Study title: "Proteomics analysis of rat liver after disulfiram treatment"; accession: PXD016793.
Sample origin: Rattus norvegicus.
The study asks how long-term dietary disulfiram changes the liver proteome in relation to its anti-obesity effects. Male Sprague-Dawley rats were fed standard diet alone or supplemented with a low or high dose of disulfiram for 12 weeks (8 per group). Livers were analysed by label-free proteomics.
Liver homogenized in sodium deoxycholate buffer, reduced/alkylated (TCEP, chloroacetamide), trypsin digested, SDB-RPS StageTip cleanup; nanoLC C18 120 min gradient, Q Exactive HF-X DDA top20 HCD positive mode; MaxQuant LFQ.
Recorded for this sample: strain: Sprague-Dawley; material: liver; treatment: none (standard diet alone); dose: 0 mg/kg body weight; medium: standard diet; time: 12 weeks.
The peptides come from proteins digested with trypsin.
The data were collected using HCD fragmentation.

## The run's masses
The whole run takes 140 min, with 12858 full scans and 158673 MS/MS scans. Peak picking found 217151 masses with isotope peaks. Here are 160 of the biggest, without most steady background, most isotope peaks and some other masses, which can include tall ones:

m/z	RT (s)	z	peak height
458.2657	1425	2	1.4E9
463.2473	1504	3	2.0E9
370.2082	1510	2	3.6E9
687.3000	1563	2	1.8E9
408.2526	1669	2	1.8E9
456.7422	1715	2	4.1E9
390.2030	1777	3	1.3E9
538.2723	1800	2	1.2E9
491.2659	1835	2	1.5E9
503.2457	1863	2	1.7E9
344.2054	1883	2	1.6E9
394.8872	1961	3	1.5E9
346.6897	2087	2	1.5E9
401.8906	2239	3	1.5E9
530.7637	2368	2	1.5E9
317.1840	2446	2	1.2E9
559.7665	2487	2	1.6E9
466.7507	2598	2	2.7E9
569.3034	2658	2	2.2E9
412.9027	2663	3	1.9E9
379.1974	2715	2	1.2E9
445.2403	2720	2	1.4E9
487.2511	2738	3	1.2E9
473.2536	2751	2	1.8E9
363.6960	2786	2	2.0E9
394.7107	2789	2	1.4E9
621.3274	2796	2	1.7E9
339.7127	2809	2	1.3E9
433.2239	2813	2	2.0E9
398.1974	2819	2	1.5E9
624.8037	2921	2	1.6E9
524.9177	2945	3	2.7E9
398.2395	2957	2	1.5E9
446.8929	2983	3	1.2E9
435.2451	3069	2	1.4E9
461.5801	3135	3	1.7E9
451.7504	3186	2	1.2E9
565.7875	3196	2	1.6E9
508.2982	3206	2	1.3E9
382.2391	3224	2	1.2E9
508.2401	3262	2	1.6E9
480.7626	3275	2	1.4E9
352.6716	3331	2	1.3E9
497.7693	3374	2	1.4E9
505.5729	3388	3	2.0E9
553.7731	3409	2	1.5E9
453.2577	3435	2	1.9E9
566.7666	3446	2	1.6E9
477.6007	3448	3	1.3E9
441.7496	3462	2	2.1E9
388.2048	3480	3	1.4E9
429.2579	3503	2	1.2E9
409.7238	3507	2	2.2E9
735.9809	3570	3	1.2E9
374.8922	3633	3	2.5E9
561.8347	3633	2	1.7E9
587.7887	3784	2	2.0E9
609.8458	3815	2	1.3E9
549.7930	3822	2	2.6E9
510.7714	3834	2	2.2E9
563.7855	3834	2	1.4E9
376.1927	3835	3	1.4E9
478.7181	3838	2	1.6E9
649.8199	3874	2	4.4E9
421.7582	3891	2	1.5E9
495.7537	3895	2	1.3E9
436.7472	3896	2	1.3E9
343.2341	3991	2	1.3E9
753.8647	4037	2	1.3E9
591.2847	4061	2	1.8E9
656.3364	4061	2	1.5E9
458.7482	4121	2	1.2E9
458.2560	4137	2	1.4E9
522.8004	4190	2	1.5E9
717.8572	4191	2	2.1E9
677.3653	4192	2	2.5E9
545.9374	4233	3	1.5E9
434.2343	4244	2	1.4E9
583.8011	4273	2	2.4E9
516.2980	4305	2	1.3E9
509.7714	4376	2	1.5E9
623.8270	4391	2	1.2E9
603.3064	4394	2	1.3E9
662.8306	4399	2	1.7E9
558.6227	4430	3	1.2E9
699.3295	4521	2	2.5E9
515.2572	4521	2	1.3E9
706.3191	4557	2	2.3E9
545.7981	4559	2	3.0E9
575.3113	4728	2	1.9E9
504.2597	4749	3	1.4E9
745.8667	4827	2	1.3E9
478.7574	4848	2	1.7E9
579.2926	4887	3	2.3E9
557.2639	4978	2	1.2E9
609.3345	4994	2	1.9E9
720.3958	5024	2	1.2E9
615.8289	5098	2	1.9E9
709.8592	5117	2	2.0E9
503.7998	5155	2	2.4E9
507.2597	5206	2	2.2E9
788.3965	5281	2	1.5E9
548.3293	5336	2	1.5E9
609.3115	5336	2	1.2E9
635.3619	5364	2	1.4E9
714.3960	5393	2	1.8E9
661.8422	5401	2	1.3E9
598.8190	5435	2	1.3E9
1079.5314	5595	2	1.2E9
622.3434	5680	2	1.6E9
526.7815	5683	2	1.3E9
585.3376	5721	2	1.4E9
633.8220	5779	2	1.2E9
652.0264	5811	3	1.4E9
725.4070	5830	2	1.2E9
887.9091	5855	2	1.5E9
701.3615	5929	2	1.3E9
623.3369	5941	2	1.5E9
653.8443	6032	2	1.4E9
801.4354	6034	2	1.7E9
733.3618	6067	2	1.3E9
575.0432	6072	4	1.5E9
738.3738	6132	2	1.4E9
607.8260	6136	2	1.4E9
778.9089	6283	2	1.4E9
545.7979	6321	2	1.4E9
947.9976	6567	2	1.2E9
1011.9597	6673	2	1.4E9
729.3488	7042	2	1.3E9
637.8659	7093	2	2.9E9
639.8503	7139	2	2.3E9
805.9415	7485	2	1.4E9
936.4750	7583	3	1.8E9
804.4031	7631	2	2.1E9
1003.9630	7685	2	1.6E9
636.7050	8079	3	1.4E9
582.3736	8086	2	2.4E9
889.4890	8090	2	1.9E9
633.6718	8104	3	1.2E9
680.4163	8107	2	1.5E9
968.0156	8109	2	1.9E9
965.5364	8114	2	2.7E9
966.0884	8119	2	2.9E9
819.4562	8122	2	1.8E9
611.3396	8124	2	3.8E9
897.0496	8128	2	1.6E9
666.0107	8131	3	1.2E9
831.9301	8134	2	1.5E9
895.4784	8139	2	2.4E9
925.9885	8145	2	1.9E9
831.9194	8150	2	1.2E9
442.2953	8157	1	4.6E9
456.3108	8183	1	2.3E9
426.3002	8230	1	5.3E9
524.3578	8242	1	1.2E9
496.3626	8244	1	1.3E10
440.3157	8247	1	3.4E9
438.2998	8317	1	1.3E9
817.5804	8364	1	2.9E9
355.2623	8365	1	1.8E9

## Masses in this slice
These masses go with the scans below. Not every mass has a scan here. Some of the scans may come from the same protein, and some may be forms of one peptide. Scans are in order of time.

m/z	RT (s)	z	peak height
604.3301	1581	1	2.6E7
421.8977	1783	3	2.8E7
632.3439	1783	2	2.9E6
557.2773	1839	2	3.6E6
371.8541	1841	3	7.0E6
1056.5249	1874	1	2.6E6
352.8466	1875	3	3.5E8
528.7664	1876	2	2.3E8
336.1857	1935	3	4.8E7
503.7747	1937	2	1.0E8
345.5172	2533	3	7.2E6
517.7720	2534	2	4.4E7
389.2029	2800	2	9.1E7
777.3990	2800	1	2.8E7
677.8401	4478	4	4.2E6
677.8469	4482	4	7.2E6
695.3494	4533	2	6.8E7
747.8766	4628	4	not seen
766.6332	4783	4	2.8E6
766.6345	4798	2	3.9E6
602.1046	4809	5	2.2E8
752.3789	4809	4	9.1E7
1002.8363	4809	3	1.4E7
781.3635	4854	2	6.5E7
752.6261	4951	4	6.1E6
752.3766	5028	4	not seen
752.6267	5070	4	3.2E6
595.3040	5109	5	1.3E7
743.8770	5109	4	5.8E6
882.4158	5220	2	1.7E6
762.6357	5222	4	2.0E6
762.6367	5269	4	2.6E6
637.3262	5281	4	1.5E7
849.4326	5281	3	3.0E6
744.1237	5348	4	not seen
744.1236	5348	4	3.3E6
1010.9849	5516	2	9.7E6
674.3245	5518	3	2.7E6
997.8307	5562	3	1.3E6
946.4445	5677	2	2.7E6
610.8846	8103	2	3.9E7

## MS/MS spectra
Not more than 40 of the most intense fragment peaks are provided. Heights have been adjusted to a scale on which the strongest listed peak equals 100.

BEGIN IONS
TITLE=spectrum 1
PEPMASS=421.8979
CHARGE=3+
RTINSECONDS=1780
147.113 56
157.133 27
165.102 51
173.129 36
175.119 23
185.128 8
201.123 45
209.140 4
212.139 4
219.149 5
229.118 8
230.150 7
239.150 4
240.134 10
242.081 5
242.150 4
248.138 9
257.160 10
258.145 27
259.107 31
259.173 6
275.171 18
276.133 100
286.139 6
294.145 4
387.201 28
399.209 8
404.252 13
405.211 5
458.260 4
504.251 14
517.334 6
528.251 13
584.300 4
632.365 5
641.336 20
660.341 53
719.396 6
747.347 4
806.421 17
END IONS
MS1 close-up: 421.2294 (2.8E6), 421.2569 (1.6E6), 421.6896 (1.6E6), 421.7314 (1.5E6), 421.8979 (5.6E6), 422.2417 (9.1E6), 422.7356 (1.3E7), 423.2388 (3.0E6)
Ranking:
1. TKDLSSDIKEK	0.99
Explained peaks: 147.113: y1 | 404.252: y3 | 517.334: y4 | 259.173: y4++ | 632.365: y5 | 719.396: y6 | 806.421: y7 | 230.150: b2 | 458.260: b4 | 747.347: b7 | 258.145: y2-H2O | 212.139: b2-H2O

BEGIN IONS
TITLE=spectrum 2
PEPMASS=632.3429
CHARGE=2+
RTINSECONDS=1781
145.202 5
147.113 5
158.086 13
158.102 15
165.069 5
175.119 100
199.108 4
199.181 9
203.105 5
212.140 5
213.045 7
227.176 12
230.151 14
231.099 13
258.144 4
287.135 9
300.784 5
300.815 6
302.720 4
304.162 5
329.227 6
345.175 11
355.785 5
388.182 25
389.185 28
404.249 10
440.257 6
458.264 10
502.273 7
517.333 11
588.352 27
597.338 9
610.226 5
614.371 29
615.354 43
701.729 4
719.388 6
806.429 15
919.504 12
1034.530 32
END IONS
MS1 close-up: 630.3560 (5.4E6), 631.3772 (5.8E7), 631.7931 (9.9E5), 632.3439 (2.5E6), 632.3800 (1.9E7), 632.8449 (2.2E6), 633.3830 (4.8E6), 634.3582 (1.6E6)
The same neutral mass as scan 1, at another charge and at about the same time. The peaks in common include that scan's b2, b4, y1, y3, y4, y6 and y7.
Ranking:
1. TKDLSSDIKEK	0.99
Explained peaks: 147.113: y1 | 404.249: y3 | 517.333: y4 | 719.388: y6 | 806.429: y7 | 919.504: y8 | 1034.530: y9 | 230.151: b2 | 345.175: b3 | 458.264: b4 | 258.144: y2-H2O | 212.140: b2-H2O | 440.257: b4-H2O

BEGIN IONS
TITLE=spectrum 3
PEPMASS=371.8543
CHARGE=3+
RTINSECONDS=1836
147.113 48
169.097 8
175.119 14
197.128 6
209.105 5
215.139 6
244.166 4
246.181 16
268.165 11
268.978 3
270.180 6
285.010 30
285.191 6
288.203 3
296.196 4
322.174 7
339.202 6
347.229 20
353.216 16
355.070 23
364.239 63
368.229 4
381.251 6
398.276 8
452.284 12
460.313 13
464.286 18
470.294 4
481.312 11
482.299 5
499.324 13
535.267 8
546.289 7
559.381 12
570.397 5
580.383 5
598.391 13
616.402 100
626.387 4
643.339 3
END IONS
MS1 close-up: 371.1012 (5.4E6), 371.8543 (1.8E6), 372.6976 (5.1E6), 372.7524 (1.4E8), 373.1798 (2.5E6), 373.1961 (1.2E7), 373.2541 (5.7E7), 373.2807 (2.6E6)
Ranking: unidentified

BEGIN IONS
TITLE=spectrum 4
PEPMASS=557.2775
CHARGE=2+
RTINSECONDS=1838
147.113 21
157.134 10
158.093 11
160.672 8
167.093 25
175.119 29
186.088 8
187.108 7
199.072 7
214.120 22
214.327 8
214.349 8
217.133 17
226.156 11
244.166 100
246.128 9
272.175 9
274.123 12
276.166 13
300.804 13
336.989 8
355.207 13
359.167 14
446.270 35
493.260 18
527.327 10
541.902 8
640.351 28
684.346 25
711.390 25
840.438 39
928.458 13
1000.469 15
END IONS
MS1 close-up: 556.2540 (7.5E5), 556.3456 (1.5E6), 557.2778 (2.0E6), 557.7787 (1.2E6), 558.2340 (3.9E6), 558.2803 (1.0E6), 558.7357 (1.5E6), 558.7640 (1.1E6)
Ranking:
1. LC[Carbamidomethyl]EAH[Carbamidomethyl]GITR	0.75
Explained peaks: 175.119: y1 | 276.166: y2 | 446.270: y4 | 640.351: y5 | 711.390: y6 | 840.438: y7 | 1000.469: y8 | 274.123: b2 | 158.093: y1-NH3 | 246.128: a2

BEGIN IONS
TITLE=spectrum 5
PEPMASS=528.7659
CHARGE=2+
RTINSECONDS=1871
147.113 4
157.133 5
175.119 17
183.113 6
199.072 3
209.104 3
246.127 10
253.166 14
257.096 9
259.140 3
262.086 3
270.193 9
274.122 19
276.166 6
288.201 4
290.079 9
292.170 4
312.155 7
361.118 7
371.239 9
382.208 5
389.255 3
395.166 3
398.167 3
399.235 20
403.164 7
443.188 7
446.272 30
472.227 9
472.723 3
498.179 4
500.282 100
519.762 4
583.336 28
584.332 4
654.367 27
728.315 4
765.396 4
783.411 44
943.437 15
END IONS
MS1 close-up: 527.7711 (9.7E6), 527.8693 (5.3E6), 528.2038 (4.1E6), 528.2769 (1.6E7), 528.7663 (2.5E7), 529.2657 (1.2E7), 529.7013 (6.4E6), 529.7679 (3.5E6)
Ranking:
1. LC[Carbamidomethyl]EAHGITR	0.99
Explained peaks: 175.119: y1 | 276.166: y2 | 389.255: y3 | 446.272: y4 | 583.336: y5 | 292.170: y5++ | 654.367: y6 | 783.411: y7 | 943.437: y8 | 472.227: y8++ | 274.122: b2 | 403.164: b3 | 259.140: y2-NH3 | 371.239: y3-H2O | 765.396: y7-H2O | 246.127: a2 | 519.762: precursor-H2O++ | 209.104: internal AH | 262.086: internal C[Carbamidomethyl]E-CO | 290.079: internal C[Carbamidomethyl]E | 361.118: internal C[Carbamidomethyl]EA | 395.166: internal EAHG | 498.179: internal C[Carbamidomethyl]EAH

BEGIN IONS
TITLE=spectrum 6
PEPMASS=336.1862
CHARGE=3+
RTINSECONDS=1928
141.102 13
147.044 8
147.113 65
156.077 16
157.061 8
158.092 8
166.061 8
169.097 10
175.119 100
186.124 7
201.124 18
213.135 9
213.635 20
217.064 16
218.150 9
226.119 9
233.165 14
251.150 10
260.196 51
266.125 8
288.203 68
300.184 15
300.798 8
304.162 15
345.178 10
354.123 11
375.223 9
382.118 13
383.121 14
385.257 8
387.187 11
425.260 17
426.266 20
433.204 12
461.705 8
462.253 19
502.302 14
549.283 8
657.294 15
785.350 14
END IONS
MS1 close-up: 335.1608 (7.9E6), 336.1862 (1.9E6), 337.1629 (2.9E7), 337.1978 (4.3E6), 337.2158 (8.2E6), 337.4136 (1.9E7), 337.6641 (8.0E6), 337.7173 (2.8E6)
Relative to scan 2, this peptide measures about 257.13 Da lighter. The peaks in common include scan 2's b3 and y1. Shifted by that mass: scan 2's y4 to 260.196 (y2 here), y6 to 462.253 (y4 here), y7 to 549.283 (y5 here).
Ranking:
1. TKDLSSDIK	0.99
Explained peaks: 147.113: y1 | 260.196: y2 | 375.223: y3 | 462.253: y4 | 549.283: y5 | 345.178: b3

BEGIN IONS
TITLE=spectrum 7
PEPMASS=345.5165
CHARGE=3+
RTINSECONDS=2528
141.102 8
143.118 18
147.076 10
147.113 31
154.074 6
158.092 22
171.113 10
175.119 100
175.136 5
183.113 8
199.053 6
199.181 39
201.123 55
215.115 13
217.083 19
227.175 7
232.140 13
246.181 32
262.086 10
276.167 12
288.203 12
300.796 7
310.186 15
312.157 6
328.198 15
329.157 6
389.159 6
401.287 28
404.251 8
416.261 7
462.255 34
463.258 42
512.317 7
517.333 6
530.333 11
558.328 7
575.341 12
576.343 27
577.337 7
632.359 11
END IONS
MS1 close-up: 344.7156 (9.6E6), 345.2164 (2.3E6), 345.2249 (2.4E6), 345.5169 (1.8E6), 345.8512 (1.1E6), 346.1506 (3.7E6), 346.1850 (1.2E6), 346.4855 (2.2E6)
Compared with scan 2, this peptide measures about 229.14 Da lighter. Shared peaks include scan 2's y1, y3 and y4.
Ranking:
1. DLSSDIKEK	0.98
Explained peaks: 147.113: y1 | 404.251: y3 | 517.333: y4 | 632.359: y5 | 201.123: a2

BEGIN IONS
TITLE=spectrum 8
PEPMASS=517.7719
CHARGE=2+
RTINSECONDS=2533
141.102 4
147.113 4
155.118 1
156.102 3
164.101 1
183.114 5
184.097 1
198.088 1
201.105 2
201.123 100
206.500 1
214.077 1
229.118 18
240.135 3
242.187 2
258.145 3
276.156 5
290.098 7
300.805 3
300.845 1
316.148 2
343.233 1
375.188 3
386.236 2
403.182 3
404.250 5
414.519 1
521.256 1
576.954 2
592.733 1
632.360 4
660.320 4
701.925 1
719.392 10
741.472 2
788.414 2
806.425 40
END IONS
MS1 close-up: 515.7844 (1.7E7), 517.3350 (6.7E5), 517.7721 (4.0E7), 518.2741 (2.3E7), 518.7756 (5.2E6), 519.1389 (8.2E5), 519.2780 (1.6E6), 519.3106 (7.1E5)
The same neutral mass as scan 7, at another charge and at about the same time. Shared peaks include scan 7's y1, y3 and y5.
Ranking:
1. DLSSDIKEK	0.99
Explained peaks: 147.113: y1 | 276.156: y2 | 404.250: y3 | 632.360: y5 | 719.392: y6 | 806.425: y7 | 229.118: b2 | 316.148: b3 | 403.182: b4 | 258.145: y2-H2O | 386.236: y3-H2O | 788.414: y7-H2O | 201.123: a2 | 375.188: a4 | 242.187: internal IK | 290.098: internal SSD

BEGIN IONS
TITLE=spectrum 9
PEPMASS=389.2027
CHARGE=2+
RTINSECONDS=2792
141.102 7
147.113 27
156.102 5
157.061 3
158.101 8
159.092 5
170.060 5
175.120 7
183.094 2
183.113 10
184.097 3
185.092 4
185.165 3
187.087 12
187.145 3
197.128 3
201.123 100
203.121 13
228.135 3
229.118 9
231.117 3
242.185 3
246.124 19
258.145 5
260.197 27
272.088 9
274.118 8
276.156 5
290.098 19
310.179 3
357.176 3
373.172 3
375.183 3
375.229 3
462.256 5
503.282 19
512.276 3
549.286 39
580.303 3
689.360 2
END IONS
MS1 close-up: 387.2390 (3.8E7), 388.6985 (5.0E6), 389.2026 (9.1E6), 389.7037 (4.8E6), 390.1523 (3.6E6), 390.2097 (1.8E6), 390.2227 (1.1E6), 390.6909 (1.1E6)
Compared with scan 6, this peptide measures about 229.15 Da lighter. The peaks in common include scan 6's y1, y2, y4 and y5.
Ranking:
1. DLSSDIK	0.99
Explained peaks: 147.113: y1 | 260.197: y2 | 462.256: y4 | 549.286: y5 | 229.118: b2 | 242.185: y2-H2O | 201.123: a2 | 272.088: internal SSD-H2O | 290.098: internal SSD

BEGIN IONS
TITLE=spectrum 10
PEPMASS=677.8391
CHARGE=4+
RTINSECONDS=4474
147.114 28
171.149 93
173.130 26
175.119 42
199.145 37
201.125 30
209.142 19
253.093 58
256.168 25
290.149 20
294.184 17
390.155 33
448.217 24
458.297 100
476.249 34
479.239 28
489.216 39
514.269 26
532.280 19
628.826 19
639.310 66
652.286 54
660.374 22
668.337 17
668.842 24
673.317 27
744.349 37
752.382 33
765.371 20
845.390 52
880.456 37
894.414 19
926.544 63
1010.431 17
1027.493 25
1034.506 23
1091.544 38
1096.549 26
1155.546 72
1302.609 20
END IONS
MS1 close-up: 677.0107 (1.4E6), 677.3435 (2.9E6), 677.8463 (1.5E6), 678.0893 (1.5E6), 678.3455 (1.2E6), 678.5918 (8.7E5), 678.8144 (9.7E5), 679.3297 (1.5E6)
Ranking:
1. DHHVYLEGTLLKPNM[Oxidation]VTAGHAC[Carbamidomethyl]TK	0.85
Explained peaks: 147.114: y1 | 673.317: y6 | 744.349: y7 | 845.390: y8 | 1302.609: y12 | 253.093: b2 | 390.155: b3 | 489.216: b4 | 652.286: b5 | 765.371: b6 | 894.414: b7

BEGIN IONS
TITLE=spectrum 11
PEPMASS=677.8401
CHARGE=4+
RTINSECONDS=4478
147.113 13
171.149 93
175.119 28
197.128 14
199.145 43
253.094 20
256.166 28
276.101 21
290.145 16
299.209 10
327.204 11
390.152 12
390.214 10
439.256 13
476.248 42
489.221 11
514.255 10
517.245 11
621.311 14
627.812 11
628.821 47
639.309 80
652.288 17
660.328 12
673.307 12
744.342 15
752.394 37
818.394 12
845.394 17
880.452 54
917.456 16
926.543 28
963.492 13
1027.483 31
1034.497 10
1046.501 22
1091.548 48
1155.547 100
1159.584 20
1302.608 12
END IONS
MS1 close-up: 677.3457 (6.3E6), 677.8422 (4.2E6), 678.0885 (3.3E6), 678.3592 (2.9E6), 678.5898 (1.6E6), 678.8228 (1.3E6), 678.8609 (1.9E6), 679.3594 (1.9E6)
Same precursor as scan 10 and at about the same time. Shared peaks include that scan's b3, b4, b5, y1, y6, y7, y8 and y12.
Ranking:
1. DHHVYLEGTLLKPNM[Oxidation]VTAGHAC[Carbamidomethyl]TK	0.85
Explained peaks: 147.113: y1 | 673.307: y6 | 744.342: y7 | 845.394: y8 | 1302.608: y12 | 253.094: b2 | 390.152: b3 | 489.221: b4 | 652.288: b5 | 752.394: b13++ | 963.492: y18-H2O++

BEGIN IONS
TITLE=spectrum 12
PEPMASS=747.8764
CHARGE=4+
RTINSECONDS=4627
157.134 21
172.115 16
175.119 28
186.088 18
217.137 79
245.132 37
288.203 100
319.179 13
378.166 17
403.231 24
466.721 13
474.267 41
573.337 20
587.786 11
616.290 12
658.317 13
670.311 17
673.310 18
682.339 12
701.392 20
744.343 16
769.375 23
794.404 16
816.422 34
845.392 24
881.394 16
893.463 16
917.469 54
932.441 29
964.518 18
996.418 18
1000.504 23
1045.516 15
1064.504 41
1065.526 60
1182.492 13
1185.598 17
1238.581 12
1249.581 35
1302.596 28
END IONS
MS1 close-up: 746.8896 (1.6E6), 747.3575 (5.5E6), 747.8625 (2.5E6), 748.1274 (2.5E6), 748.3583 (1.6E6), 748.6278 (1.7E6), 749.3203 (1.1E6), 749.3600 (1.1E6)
Ranking:
1. ALND[Dehydrated]HHVYLEGTLLKPNM[Oxidation]VTAGHAC[Carbamidomethyl]TK	0.35
Explained peaks: 616.290: y5 | 673.310: y6 | 744.343: y7 | 845.392: y8 | 1302.596: y12 | 670.311: b6 | 769.375: b7 | 932.441: b8 | 466.721: b8++ | 1045.516: b9 | 587.786: b10++ | 682.339: b18+++ | 658.317: b12-NH3++ | 157.134: a2

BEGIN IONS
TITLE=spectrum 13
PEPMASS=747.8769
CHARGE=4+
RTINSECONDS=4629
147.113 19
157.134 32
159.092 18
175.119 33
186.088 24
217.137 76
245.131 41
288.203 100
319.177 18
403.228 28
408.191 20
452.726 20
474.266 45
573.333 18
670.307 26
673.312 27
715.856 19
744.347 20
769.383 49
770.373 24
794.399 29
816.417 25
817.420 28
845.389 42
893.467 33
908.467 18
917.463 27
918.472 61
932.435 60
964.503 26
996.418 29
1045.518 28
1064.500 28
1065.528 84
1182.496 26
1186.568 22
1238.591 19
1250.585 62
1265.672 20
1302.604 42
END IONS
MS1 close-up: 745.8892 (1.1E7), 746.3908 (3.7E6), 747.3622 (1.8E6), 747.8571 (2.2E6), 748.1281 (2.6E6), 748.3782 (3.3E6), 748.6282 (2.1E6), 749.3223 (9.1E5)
Ranking:
1. ALND[Dehydrated]HHVYLEGTLLKPNM[Oxidation]VTAGHAC[Carbamidomethyl]TK	0.35
Explained peaks: 147.113: y1 | 408.191: y3 | 673.312: y6 | 744.347: y7 | 845.389: y8 | 1302.604: y12 | 715.856: y13++ | 670.307: b6 | 769.383: b7 | 932.435: b8 | 1045.518: b9 | 1238.591: y12-CH4SO | 157.134: a2

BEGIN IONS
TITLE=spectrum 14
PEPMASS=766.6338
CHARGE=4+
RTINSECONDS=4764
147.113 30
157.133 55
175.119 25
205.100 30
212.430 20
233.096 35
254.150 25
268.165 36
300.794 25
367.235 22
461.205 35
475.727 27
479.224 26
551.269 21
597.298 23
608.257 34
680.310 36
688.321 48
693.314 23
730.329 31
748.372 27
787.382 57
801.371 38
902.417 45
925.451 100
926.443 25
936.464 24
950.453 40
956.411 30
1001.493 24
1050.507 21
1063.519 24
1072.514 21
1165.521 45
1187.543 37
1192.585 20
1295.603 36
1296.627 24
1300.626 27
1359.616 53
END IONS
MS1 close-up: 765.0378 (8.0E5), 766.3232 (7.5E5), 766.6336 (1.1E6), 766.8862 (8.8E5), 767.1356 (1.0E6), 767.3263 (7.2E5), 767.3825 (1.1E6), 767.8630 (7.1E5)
Ranking:
1. ALNDHHVYLEGTLLKPNM[Oxidation]VTAGH[Carbamidomethyl]AC[Carbamidomethyl]TK	0.35
Explained peaks: 147.113: y1 | 479.224: y4 | 730.329: y6 | 801.371: y7 | 902.417: y8 | 1001.493: y9 | 1359.616: y12 | 680.310: y12++ | 936.464: y17++ | 688.321: b6 | 787.382: b7 | 950.453: b8 | 475.727: b8++ | 1063.519: b9 | 1192.585: b10 | 157.133: a2

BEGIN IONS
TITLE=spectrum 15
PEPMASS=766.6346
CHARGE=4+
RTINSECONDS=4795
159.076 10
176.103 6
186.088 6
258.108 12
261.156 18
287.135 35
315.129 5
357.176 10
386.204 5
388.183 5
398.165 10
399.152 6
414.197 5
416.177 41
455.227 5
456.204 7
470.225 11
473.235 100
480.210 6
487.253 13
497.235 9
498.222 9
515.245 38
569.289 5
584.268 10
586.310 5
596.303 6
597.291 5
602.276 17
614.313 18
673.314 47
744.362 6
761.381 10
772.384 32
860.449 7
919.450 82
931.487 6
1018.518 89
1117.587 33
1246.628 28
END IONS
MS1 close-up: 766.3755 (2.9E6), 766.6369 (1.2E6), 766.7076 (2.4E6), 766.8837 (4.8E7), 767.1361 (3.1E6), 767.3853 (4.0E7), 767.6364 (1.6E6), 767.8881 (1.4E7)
Ranking: unidentified

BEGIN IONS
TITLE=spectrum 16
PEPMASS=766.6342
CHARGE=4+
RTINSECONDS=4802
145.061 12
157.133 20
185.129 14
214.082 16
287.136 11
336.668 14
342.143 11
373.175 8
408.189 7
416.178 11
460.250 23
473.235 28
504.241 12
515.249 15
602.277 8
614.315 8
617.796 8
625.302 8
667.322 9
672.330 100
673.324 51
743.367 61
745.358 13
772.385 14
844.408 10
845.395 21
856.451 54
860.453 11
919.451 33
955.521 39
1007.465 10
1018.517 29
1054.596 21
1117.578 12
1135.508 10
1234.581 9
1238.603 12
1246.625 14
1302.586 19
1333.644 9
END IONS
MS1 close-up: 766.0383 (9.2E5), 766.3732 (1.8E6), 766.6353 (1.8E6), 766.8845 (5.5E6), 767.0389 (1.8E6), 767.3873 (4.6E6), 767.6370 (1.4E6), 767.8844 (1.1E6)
Ranking:
1. ALNDH[Carbamidomethyl]HVYLEGTLLKPNM[Oxidation]VTAGHAC[Carbamidomethyl]TK	0.20
2. ALNDHH[Carbamidomethyl]VYLEGTLLKPNM[Oxidation]VTAGHAC[Carbamidomethyl]TK	0.20
Explained peaks (first sequence): 408.189: y3 | 845.395: y8 | 1302.586: y12 | 772.385: y14++ | 185.129: b2 | 373.175: b6++ | 844.408: b7 | 1007.465: b8 | 504.241: b8++ | 625.302: b10++ | 1238.603: y12-CH4SO | 157.133: a2

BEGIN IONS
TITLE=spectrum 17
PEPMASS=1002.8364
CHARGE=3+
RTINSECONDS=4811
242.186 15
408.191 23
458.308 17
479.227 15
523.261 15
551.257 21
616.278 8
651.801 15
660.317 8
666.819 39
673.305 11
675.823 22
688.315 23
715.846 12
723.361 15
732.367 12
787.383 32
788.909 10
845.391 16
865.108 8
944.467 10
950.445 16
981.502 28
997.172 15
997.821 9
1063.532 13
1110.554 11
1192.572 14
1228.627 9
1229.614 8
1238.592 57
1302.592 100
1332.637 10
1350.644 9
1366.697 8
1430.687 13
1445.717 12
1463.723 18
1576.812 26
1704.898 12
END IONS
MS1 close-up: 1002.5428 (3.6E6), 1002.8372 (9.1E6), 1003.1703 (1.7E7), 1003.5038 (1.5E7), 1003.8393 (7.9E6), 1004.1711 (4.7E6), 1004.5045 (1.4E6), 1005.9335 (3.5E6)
Relative to scan 11, the neutral mass is about 298.16 Da heavier. The peaks in common include that scan's y6, y8 and y12. Moved by the same mass: scan 11's b2 to 551.257 (b5 here), b3 to 688.315 (b6 here), b4 to 787.383 (b7 here), b5 to 950.445 (b8 here).
Ranking:
1. ALNDHHVYLEGTLLKPNM[Oxidation]VTAGHAC[Carbamidomethyl]TK	0.99
Explained peaks: 408.191: y3 | 479.227: y4 | 673.305: y6 | 845.391: y8 | 944.467: y9 | 1302.592: y12 | 651.801: y12++ | 1430.687: y13 | 715.846: y13++ | 1110.554: y20++ | 1228.627: y22++ | 551.257: b5 | 688.315: b6 | 787.383: b7 | 950.445: b8 | 1063.532: b9 | 1192.572: b10 | 1350.644: b12 | 675.823: b12++ | 1463.723: b13 | 732.367: b13++ | 1576.812: b14 | 788.909: b14++ | 1704.898: b15 | 1238.592: y12-CH4SO | 1366.697: y13-CH4SO | 523.261: b9-H2O++ | 1332.637: b12-H2O | 666.819: b12-H2O++ | 1445.717: b13-H2O | 723.361: b13-H2O++ | 660.317: a6 | 981.502: precursor-CH4SO+++ | 242.186: internal LK

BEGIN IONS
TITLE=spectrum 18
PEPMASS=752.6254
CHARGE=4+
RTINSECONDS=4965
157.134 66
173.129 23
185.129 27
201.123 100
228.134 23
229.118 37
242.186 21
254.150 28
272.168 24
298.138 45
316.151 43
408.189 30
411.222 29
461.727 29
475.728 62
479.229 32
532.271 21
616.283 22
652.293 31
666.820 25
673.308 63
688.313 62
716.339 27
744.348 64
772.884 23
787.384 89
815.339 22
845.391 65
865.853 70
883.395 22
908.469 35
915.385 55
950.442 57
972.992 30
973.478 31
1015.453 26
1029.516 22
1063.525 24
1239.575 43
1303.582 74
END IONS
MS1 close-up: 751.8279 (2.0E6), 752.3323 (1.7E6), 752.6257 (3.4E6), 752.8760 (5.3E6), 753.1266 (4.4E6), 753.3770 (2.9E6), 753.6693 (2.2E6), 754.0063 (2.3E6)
Relative to scan 17, this peptide measures about 0.99 Da heavier. Shared peaks include scan 17's b6, b7, b8, b9, y3, y4, y6 and y8. Moved by the same mass, divided by the ion's charge: that scan's y12 to 1303.582, y12++ to 652.293, y13++ to 716.339.
Ranking:
1. ALNDHHVYLEGTLLKPN[Deamidated]M[Oxidation]VTAGHAC[Carbamidomethyl]TK	0.90
Explained peaks: 408.189: y3 | 479.229: y4 | 616.283: y5 | 673.308: y6 | 744.348: y7 | 845.391: y8 | 1303.582: y12 | 652.293: y12++ | 716.339: y13++ | 772.884: y14++ | 908.469: y17++ | 972.992: y18++ | 1029.516: y19++ | 185.129: b2 | 688.313: b6 | 787.384: b7 | 950.442: b8 | 475.728: b8++ | 1063.525: b9 | 532.271: b9++ | 1239.575: y12-CH4SO | 666.820: b12-H2O++ | 157.134: a2 | 173.129: internal VT-CO | 201.123: internal VT | 228.134: internal LN | 242.186: internal LK

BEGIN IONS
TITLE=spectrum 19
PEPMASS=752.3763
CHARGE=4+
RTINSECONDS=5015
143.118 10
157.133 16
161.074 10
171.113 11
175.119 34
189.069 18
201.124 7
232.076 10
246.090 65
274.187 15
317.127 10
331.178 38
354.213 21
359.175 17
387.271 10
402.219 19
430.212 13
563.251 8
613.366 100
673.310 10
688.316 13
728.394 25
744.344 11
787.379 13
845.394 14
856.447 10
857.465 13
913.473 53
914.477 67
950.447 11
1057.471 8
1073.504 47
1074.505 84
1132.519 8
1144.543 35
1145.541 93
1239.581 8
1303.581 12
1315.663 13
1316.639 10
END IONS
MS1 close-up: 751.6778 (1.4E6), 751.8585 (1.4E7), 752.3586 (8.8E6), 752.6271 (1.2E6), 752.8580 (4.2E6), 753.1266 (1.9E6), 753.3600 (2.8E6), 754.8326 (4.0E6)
Same neutral mass as scan 17, at another charge, but 3 min later. Recurring here: that scan's b6, b7, b8, y6 and y8.
Ranking:
1. ALNDHHVYLEGTLLKPNM[Oxidation]VTAGHAC[Carbamidomethyl]TK	0.60
Explained peaks: 673.310: y6 | 744.344: y7 | 845.394: y8 | 688.316: b6 | 787.379: b7 | 950.447: b8 | 157.133: a2
Likely co-fragmented peptide: GMGLAC[Carbamidomethyl]GQDPELVR, charge 2, m/z 751.86; its peaks: 175.119: y1 | 189.069: b2 | 246.090: b3 | 274.187: y2 | 359.175: b4 | 387.271: y3 | 430.212: b5 | 613.366: y5 | 728.394: y6 | 856.447: y7 | 913.473: y8 | 1073.504: y9 | 1144.543: y10

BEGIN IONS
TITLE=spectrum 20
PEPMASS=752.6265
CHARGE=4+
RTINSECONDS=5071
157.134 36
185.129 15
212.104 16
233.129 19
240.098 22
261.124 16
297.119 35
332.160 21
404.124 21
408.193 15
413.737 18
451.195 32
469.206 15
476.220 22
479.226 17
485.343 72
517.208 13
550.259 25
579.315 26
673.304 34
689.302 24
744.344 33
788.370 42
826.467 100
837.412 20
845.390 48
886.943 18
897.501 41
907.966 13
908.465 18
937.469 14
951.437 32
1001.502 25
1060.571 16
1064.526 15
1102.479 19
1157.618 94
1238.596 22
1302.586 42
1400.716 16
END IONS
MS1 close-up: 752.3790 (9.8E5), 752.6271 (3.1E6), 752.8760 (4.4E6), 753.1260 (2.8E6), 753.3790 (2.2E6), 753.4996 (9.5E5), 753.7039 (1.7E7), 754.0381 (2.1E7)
Same precursor as scan 18, but 2 min later. A modification may sit on another residue here, which would move the fragments between the two sites. Shared peaks include that scan's b2, y3, y4, y6, y7 and y8.
Ranking:
1. ALN[Deamidated]DHHVYLEGTLLKPNM[Oxidation]VTAGHAC[Carbamidomethyl]TK	0.80
Explained peaks: 408.193: y3 | 479.226: y4 | 673.304: y6 | 744.344: y7 | 845.390: y8 | 1302.586: y12 | 907.966: y17++ | 185.129: b2 | 689.302: b6 | 788.370: b7 | 951.437: b8 | 476.220: b8++ | 1064.526: b9 | 1238.596: y12-CH4SO | 157.134: a2 | 908.465: y17++ 13C

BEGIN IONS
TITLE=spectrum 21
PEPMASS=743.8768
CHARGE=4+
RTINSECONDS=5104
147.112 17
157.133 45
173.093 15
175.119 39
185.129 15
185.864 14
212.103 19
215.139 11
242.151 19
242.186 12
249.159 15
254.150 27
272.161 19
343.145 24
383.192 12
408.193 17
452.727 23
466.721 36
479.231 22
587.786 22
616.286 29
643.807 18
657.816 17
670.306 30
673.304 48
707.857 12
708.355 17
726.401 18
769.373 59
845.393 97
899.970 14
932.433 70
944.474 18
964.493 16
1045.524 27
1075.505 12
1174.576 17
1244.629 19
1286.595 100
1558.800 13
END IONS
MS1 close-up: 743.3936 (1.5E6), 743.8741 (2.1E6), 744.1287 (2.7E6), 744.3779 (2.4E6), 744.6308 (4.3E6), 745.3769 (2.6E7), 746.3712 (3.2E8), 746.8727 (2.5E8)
Relative to scan 17, this peptide measures about 34.01 Da lighter. Recurring here: scan 17's y3, y4, y6, y8 and y9.
Ranking:
1. ALND[Dehydrated]HHVYLEGTLLKPNMVTAGHAC[Carbamidomethyl]TK	0.85
Explained peaks: 147.112: y1 | 408.193: y3 | 479.231: y4 | 616.286: y5 | 673.304: y6 | 845.393: y8 | 944.474: y9 | 1075.505: y10 | 1286.595: y12 | 643.807: y12++ | 707.857: y13++ | 899.970: y17++ | 964.493: y18++ | 185.129: b2 | 670.306: b6 | 769.373: b7 | 932.433: b8 | 466.721: b8++ | 1045.524: b9 | 1174.576: b10 | 587.786: b10++ | 1558.800: b14 | 657.816: b12-H2O++ | 157.133: a2 | 173.093: internal TA | 212.103: internal PN | 215.139: internal TL | 242.186: internal LK | 254.150: internal GTL-H2O | 272.161: internal GTL | 343.145: internal PNM | 708.355: y13++ 13C

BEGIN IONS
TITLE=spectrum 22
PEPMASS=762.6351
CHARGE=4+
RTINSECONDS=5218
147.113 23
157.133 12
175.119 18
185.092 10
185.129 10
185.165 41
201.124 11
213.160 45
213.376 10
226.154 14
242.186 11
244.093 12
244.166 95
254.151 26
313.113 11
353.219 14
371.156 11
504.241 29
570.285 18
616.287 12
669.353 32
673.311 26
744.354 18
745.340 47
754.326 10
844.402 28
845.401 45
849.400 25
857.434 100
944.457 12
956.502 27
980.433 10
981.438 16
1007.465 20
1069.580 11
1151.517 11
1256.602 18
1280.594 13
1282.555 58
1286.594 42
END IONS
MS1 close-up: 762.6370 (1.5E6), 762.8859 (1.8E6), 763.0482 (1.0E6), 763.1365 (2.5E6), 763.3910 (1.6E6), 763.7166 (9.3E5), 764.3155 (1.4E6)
Ranking:
1. ALNDHH[Carbamidomethyl]VYLEGTLLKPNMVTAGHAC[Carbamidomethyl]TK	0.15
2. ALNDH[Carbamidomethyl]HVYLEGTLLKPNMVTAGHAC[Carbamidomethyl]TK	0.15
3. [Carbamidomethyl]-ALNDHHVYLEGTLLKPNMVTAGHAC[Carbamidomethyl]TK	0.05
Explained peaks (first sequence): 147.113: y1 | 616.287: y5 | 673.311: y6 | 744.354: y7 | 845.401: y8 | 944.457: y9 | 1286.594: y12 | 185.129: b2 | 745.340: b6 | 844.402: b7 | 1007.465: b8 | 504.241: b8++ | 157.133: a2

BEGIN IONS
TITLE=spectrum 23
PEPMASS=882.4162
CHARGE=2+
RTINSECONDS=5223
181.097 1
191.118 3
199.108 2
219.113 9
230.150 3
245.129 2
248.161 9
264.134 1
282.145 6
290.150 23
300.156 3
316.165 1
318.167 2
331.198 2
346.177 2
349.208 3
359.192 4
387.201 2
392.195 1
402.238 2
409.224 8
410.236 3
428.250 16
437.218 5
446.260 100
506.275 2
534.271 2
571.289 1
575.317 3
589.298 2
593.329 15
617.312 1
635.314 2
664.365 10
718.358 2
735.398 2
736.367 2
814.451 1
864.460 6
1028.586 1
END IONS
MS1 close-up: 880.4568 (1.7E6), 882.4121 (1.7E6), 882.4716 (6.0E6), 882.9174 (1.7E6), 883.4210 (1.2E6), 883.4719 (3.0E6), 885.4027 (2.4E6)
Ranking:
1. GM[Oxidation]SEEDATLNLNAINR	0.55
Explained peaks: 814.451: y7 | 1028.586: y9 | 506.275: y9-NH3++

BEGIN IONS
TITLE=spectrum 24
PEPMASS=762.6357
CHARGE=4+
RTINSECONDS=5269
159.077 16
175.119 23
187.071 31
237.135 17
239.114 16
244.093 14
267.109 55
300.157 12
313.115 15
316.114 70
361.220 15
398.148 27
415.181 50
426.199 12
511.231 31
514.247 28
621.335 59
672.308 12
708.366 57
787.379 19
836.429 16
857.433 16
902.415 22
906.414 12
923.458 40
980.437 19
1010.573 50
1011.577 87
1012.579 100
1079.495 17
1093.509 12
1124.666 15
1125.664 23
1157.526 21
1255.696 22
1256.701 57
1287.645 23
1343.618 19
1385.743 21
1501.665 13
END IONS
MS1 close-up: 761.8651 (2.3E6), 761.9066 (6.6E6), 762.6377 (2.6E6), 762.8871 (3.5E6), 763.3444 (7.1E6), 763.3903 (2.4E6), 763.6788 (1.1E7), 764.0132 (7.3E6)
Ranking:
1. ALNDHHVYLEGTLLKPNMVTAGH[Carbamidomethyl]AC[Carbamidomethyl]TK	0.35
Explained peaks: 902.415: y8 | 1343.618: y12 | 672.308: y12++ | 787.379: b7

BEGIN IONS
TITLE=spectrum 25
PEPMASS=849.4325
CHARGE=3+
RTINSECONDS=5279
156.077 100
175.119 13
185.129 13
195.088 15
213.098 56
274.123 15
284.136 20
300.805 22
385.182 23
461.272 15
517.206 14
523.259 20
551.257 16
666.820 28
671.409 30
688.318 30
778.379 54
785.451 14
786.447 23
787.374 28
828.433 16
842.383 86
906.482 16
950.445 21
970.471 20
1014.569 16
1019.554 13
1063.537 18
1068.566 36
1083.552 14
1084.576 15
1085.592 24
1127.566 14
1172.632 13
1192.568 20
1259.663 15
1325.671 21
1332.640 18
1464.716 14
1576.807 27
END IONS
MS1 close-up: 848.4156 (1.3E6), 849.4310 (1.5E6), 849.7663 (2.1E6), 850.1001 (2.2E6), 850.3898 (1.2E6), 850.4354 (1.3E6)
Compared with scan 17, this peptide measures about 460.21 Da lighter. Recurring here: that scan's b5, b6, b7, b8, b9, b10 and b14. Shifted by that mass: that scan's y6 to 213.098 (y2 here), y8 to 385.182 (y4 here), y12 to 842.383 (y8 here), y13 to 970.471 (y9 here).
Ranking:
1. ALNDHHVYLEGTLLKPNM[Oxidation]VTAGH	0.95
Explained peaks: 156.077: y1 | 213.098: y2 | 284.136: y3 | 385.182: y4 | 842.383: y8 | 970.471: y9 | 1083.552: y10 | 185.129: b2 | 551.257: b5 | 688.318: b6 | 787.374: b7 | 950.445: b8 | 1063.537: b9 | 1192.568: b10 | 1576.807: b14 | 195.088: y2-H2O | 778.379: y8-CH4SO | 906.482: y9-CH4SO | 523.259: b9-H2O++ | 1332.640: b12-H2O | 666.820: b12-H2O++

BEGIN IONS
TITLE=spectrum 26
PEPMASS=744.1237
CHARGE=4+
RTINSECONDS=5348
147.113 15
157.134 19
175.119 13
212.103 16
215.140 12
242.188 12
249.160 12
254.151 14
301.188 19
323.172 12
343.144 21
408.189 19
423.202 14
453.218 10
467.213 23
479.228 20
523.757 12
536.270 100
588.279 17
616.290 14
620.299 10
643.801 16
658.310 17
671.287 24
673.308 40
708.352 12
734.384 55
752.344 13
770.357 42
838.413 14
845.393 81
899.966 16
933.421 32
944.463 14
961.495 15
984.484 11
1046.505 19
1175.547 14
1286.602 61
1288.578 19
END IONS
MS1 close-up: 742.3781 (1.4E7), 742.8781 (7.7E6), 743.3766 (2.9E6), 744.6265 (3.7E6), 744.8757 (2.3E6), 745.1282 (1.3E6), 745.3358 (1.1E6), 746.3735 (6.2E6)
Compared with scan 21, this peptide measures about 0.99 Da heavier. The peaks in common include that scan's y4, y5, y6, y8, y9, y12, y12++ and y17++. Moved by the same mass, divided by the ion's charge: that scan's b6 to 671.287, b7 to 770.357, b8 to 933.421, b8++ to 467.213, b9 to 1046.505.
Ranking:
1. ALN[Ammonia-loss]DHHVYLEGTLLKPNMVTAGHAC[Carbamidomethyl]TK	0.65
Explained peaks: 147.113: y1 | 408.189: y3 | 479.228: y4 | 616.290: y5 | 673.308: y6 | 845.393: y8 | 423.202: y8++ | 944.463: y9 | 1286.602: y12 | 643.801: y12++ | 899.966: y17++ | 671.287: b6 | 770.357: b7 | 933.421: b8 | 467.213: b8++ | 1046.505: b9 | 523.757: b9++ | 1175.547: b10 | 588.279: b10++ | 752.344: b7-H2O | 658.310: b12-H2O++ | 157.134: a2 | 254.151: a3 | 212.103: internal PN | 215.140: internal TL | 242.188: internal LK | 343.144: internal PNM

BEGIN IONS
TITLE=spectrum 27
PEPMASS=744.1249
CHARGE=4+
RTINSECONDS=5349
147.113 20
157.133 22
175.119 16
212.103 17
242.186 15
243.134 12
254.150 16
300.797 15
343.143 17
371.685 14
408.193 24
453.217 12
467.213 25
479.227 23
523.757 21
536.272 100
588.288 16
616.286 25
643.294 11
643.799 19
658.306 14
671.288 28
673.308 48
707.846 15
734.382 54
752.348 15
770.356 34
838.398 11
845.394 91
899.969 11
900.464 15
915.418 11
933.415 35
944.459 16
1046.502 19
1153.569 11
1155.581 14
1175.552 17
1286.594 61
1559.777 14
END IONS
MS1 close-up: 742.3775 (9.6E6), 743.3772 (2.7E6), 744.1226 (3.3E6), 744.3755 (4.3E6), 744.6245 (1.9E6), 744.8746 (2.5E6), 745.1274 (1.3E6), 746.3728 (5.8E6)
Compared with scan 21, the neutral mass is about 0.99 Da heavier. Shared peaks include scan 21's y5, y6, y8, y9, y12, y12++, y13++ and y17++. Shifted by that mass, divided by the ion's charge: that scan's b6 to 671.288, b7 to 770.356, b8 to 933.415, b8++ to 467.213, b9 to 1046.502.
Ranking:
1. ALN[Ammonia-loss]DHHVYLEGTLLKPNMVTAGHAC[Carbamidomethyl]TK	0.65
Explained peaks: 147.113: y1 | 408.193: y3 | 479.227: y4 | 616.286: y5 | 673.308: y6 | 845.394: y8 | 944.459: y9 | 1286.594: y12 | 643.799: y12++ | 707.846: y13++ | 899.969: y17++ | 671.288: b6 | 770.356: b7 | 933.415: b8 | 467.213: b8++ | 1046.502: b9 | 523.757: b9++ | 1175.552: b10 | 1559.777: b14 | 752.348: b7-H2O | 915.418: b8-H2O | 658.306: b12-H2O++ | 157.133: a2 | 254.150: a3 | 643.294: a6 | 212.103: internal PN | 242.186: internal LK | 243.134: internal LE | 343.143: internal PNM | 900.464: y17++ 13C

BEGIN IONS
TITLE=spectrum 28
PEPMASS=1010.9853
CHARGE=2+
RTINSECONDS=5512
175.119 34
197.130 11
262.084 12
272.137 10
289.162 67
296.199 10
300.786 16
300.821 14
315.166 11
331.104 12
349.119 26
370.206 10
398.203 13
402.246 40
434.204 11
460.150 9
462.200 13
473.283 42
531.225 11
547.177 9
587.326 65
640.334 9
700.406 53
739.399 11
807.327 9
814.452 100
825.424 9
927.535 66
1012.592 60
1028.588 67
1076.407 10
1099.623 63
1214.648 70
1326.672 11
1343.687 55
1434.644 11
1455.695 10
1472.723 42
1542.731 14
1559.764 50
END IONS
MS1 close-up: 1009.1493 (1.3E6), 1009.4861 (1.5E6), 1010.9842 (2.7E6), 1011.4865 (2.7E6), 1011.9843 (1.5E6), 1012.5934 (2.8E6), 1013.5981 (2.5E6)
Ranking:
1. LSGGM[Oxidation]SEEDATLNLNAINR	0.99
Explained peaks: 175.119: y1 | 289.162: y2 | 402.246: y3 | 473.283: y4 | 587.326: y5 | 700.406: y6 | 814.452: y7 | 927.535: y8 | 1028.588: y9 | 1099.623: y10 | 1214.648: y11 | 1343.687: y12 | 1472.723: y13 | 1559.764: y14 | 315.166: b4 | 462.200: b5 | 807.327: b8 | 1434.644: b14 | 272.137: y2-NH3 | 1326.672: y12-NH3 | 1455.695: y13-NH3 | 1542.731: y14-NH3 | 398.203: b5-CH4SO | 531.225: b6-H2O | 434.204: a5 | 262.084: internal GGM[Oxidation] | 349.119: internal SGGM[Oxidation]

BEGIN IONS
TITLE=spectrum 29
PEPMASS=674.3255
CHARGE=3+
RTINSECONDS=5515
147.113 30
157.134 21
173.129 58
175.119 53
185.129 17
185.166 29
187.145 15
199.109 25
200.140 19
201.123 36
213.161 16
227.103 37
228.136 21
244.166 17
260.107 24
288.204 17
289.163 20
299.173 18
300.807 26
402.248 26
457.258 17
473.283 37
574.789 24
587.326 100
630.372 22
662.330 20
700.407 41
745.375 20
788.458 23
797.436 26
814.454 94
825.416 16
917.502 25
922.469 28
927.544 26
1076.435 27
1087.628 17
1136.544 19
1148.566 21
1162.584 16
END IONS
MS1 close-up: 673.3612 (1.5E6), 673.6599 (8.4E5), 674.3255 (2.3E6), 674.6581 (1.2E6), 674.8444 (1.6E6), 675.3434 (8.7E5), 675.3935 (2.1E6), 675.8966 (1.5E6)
Same neutral mass as scan 28, at another charge and at about the same time. The peaks in common include that scan's y1, y2, y3, y4, y5, y6, y7 and y8.
Ranking:
1. LSGGM[Oxidation]SEEDATLNLNAINR	0.99
Explained peaks: 175.119: y1 | 289.163: y2 | 402.248: y3 | 473.283: y4 | 587.326: y5 | 700.407: y6 | 814.454: y7 | 927.544: y8 | 201.123: b2 | 797.436: y7-NH3 | 1076.435: b11-H2O | 173.129: a2 | 157.134: internal AI-CO | 185.129: internal AI | 200.140: internal LN-CO | 228.136: internal LN | 299.173: internal LNA

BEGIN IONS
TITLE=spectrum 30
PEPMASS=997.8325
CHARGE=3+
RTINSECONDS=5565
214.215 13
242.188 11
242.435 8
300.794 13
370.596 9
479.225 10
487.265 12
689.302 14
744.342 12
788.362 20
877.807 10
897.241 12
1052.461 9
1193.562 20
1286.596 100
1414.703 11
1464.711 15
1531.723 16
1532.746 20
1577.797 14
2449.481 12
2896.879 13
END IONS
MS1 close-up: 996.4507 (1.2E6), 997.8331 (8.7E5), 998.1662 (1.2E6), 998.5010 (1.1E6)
Compared with scan 21, this peptide measures about 19.00 Da heavier. Shared peaks include scan 21's y4 and y12. Moved by the same mass: scan 21's b6 to 689.302, b7 to 788.362, b10 to 1193.562, b14 to 1577.797.
Ranking:
1. ALN[Deamidated]DHHVYLEGTLLKPNMVTAGHAC[Carbamidomethyl]TK	0.80
Explained peaks: 479.225: y4 | 744.342: y7 | 1286.596: y12 | 1414.703: y13 | 689.302: b6 | 788.362: b7 | 1193.562: b10 | 1464.711: b13 | 1577.797: b14 | 242.188: internal LK

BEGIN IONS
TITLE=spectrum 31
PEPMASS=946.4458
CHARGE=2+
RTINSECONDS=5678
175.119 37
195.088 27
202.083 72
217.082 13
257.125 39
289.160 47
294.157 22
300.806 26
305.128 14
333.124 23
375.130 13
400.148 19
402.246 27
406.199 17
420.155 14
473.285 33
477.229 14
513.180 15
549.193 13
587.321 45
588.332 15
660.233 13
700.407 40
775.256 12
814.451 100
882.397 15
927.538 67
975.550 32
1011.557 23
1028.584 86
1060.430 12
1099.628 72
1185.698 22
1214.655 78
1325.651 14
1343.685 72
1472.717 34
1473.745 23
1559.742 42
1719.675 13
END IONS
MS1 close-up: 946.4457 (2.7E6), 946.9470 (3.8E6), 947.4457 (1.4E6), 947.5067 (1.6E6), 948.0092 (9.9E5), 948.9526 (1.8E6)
Against scan 29, the neutral mass is about 129.08 Da lighter. Shared peaks include scan 29's y1, y2, y3, y4, y5, y6, y7 and y8.
Ranking:
1. SGGMSEEDATLNLNAINR	0.99
Explained peaks: 175.119: y1 | 289.160: y2 | 402.246: y3 | 473.285: y4 | 587.321: y5 | 700.407: y6 | 814.451: y7 | 927.538: y8 | 1028.584: y9 | 1099.628: y10 | 1214.655: y11 | 1343.685: y12 | 1472.717: y13 | 1559.742: y14 | 202.083: b3 | 333.124: b4 | 420.155: b5 | 549.193: b6 | 1011.557: y9-NH3 | 660.233: b7-H2O | 775.256: b8-H2O | 1060.430: b11-H2O | 305.128: a4 | 217.082: internal SE

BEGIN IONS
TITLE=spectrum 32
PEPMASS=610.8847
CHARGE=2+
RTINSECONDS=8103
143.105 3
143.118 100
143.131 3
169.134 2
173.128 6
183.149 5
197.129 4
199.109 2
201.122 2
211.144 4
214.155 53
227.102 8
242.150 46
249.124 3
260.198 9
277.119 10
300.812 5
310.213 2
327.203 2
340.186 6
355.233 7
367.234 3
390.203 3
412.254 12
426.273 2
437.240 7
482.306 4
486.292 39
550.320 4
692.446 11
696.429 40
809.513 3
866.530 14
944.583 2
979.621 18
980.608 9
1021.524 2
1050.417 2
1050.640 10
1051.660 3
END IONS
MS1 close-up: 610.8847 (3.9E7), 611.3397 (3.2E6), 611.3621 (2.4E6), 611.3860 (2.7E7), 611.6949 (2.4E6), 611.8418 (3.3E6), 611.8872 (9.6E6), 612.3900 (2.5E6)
Ranking: no reliable match

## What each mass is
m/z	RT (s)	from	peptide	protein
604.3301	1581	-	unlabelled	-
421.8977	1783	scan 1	TKDLSSDIKEK	Major urinary protein (P02761)
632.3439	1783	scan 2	TKDLSSDIKEK	Major urinary protein (P02761)
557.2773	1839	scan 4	LC[Carbamidomethyl]EAH[Carbamidomethyl]GITR (uncertain)	Major urinary protein (P02761), if the peptide is right
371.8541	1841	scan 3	unlabelled	-
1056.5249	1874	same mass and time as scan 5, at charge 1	LC[Carbamidomethyl]EAHGITR	Major urinary protein (P02761)
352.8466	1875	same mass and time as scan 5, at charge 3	LC[Carbamidomethyl]EAHGITR	Major urinary protein (P02761)
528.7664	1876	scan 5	LC[Carbamidomethyl]EAHGITR	Major urinary protein (P02761)
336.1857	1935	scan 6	TKDLSSDIK	Major urinary protein (P02761)
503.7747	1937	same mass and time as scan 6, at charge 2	TKDLSSDIK	Major urinary protein (P02761)
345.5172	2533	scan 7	DLSSDIKEK	Major urinary protein (P02761)
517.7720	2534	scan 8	DLSSDIKEK	Major urinary protein (P02761)
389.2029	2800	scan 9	DLSSDIK	Major urinary protein (P02761)
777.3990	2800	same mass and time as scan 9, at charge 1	DLSSDIK	Major urinary protein (P02761)
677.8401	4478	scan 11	DHHVYLEGTLLKPNM[Oxidation]VTAGHAC[Carbamidomethyl]TK	a variant or close relative of Aldob
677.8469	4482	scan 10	DHHVYLEGTLLKPNM[Oxidation]VTAGHAC[Carbamidomethyl]TK	a variant or close relative of Aldob
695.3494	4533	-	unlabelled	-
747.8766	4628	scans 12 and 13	ALND[Dehydrated]HHVYLEGTLLKPNM[Oxidation]VTAGHAC[Carbamidomethyl]TK (only a guess)	a variant or close relative of Aldob, if the peptide is right
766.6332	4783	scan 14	ALNDHHVYLEGTLLKPNM[Oxidation]VTAGH[Carbamidomethyl]AC[Carbamidomethyl]TK (only a guess)	a variant or close relative of Aldob, if the peptide is right
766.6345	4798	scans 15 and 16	ALNDH[Carbamidomethyl]HVYLEGTLLKPNM[Oxidation]VTAGHAC[Carbamidomethyl]TK (only a guess)	a variant or close relative of Aldob, if the peptide is right
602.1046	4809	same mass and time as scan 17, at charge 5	ALNDHHVYLEGTLLKPNM[Oxidation]VTAGHAC[Carbamidomethyl]TK	a variant or close relative of Aldob
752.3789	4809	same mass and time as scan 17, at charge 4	ALNDHHVYLEGTLLKPNM[Oxidation]VTAGHAC[Carbamidomethyl]TK	a variant or close relative of Aldob
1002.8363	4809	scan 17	ALNDHHVYLEGTLLKPNM[Oxidation]VTAGHAC[Carbamidomethyl]TK	a variant or close relative of Aldob
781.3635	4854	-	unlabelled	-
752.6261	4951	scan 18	ALNDHHVYLEGTLLKPN[Deamidated]M[Oxidation]VTAGHAC[Carbamidomethyl]TK	a variant or close relative of Aldob
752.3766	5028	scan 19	ALNDHHVYLEGTLLKPNM[Oxidation]VTAGHAC[Carbamidomethyl]TK (uncertain)	a variant or close relative of Aldob, if the peptide is right
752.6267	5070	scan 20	ALN[Deamidated]DHHVYLEGTLLKPNM[Oxidation]VTAGHAC[Carbamidomethyl]TK (uncertain)	a variant or close relative of Aldob, if the peptide is right
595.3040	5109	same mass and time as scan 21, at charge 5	ALND[Dehydrated]HHVYLEGTLLKPNMVTAGHAC[Carbamidomethyl]TK	a variant or close relative of Aldob
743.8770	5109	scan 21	ALND[Dehydrated]HHVYLEGTLLKPNMVTAGHAC[Carbamidomethyl]TK	a variant or close relative of Aldob
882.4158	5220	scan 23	GM[Oxidation]SEEDATLNLNAINR (uncertain)	a variant or close relative of Aldob, if the peptide is right
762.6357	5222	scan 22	ALNDHH[Carbamidomethyl]VYLEGTLLKPNMVTAGHAC[Carbamidomethyl]TK (only a guess)	a variant or close relative of Aldob, if the peptide is right
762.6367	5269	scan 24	ALNDHHVYLEGTLLKPNMVTAGH[Carbamidomethyl]AC[Carbamidomethyl]TK (only a guess)	a variant or close relative of Aldob, if the peptide is right
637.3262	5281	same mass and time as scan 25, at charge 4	ALNDHHVYLEGTLLKPNM[Oxidation]VTAGH	a variant or close relative of Aldob
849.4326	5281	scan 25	ALNDHHVYLEGTLLKPNM[Oxidation]VTAGH	a variant or close relative of Aldob
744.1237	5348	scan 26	ALN[Ammonia-loss]DHHVYLEGTLLKPNMVTAGHAC[Carbamidomethyl]TK (uncertain)	a variant or close relative of Aldob, if the peptide is right
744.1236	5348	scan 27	ALN[Ammonia-loss]DHHVYLEGTLLKPNMVTAGHAC[Carbamidomethyl]TK (uncertain)	a variant or close relative of Aldob, if the peptide is right
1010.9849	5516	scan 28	LSGGM[Oxidation]SEEDATLNLNAINR	a variant or close relative of Aldob
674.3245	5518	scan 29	LSGGM[Oxidation]SEEDATLNLNAINR	a variant or close relative of Aldob
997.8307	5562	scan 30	ALN[Deamidated]DHHVYLEGTLLKPNMVTAGHAC[Carbamidomethyl]TK (uncertain)	a variant or close relative of Aldob, if the peptide is right
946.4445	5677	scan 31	SGGMSEEDATLNLNAINR	a variant or close relative of Aldob
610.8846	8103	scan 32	unlabelled	-

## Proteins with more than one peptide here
- Scans 1, 2, 5, 6, 7, 8 and 9: 5 peptides of Major urinary protein (P02761). These scans cover residues 142-152 and 156-164 of its 181 residues. Scan 4 may belong here too.
- Scans 10, 11, 17, 18, 21, 25, 28, 29 and 31: 5 peptides of Fructose-bisphosphate aldolase B (Aldob, P00884) or of its close relatives. Scans 12, 13, 14, 16, 19, 20, 22, 23, 24, 26, 27 and 30 may belong here too.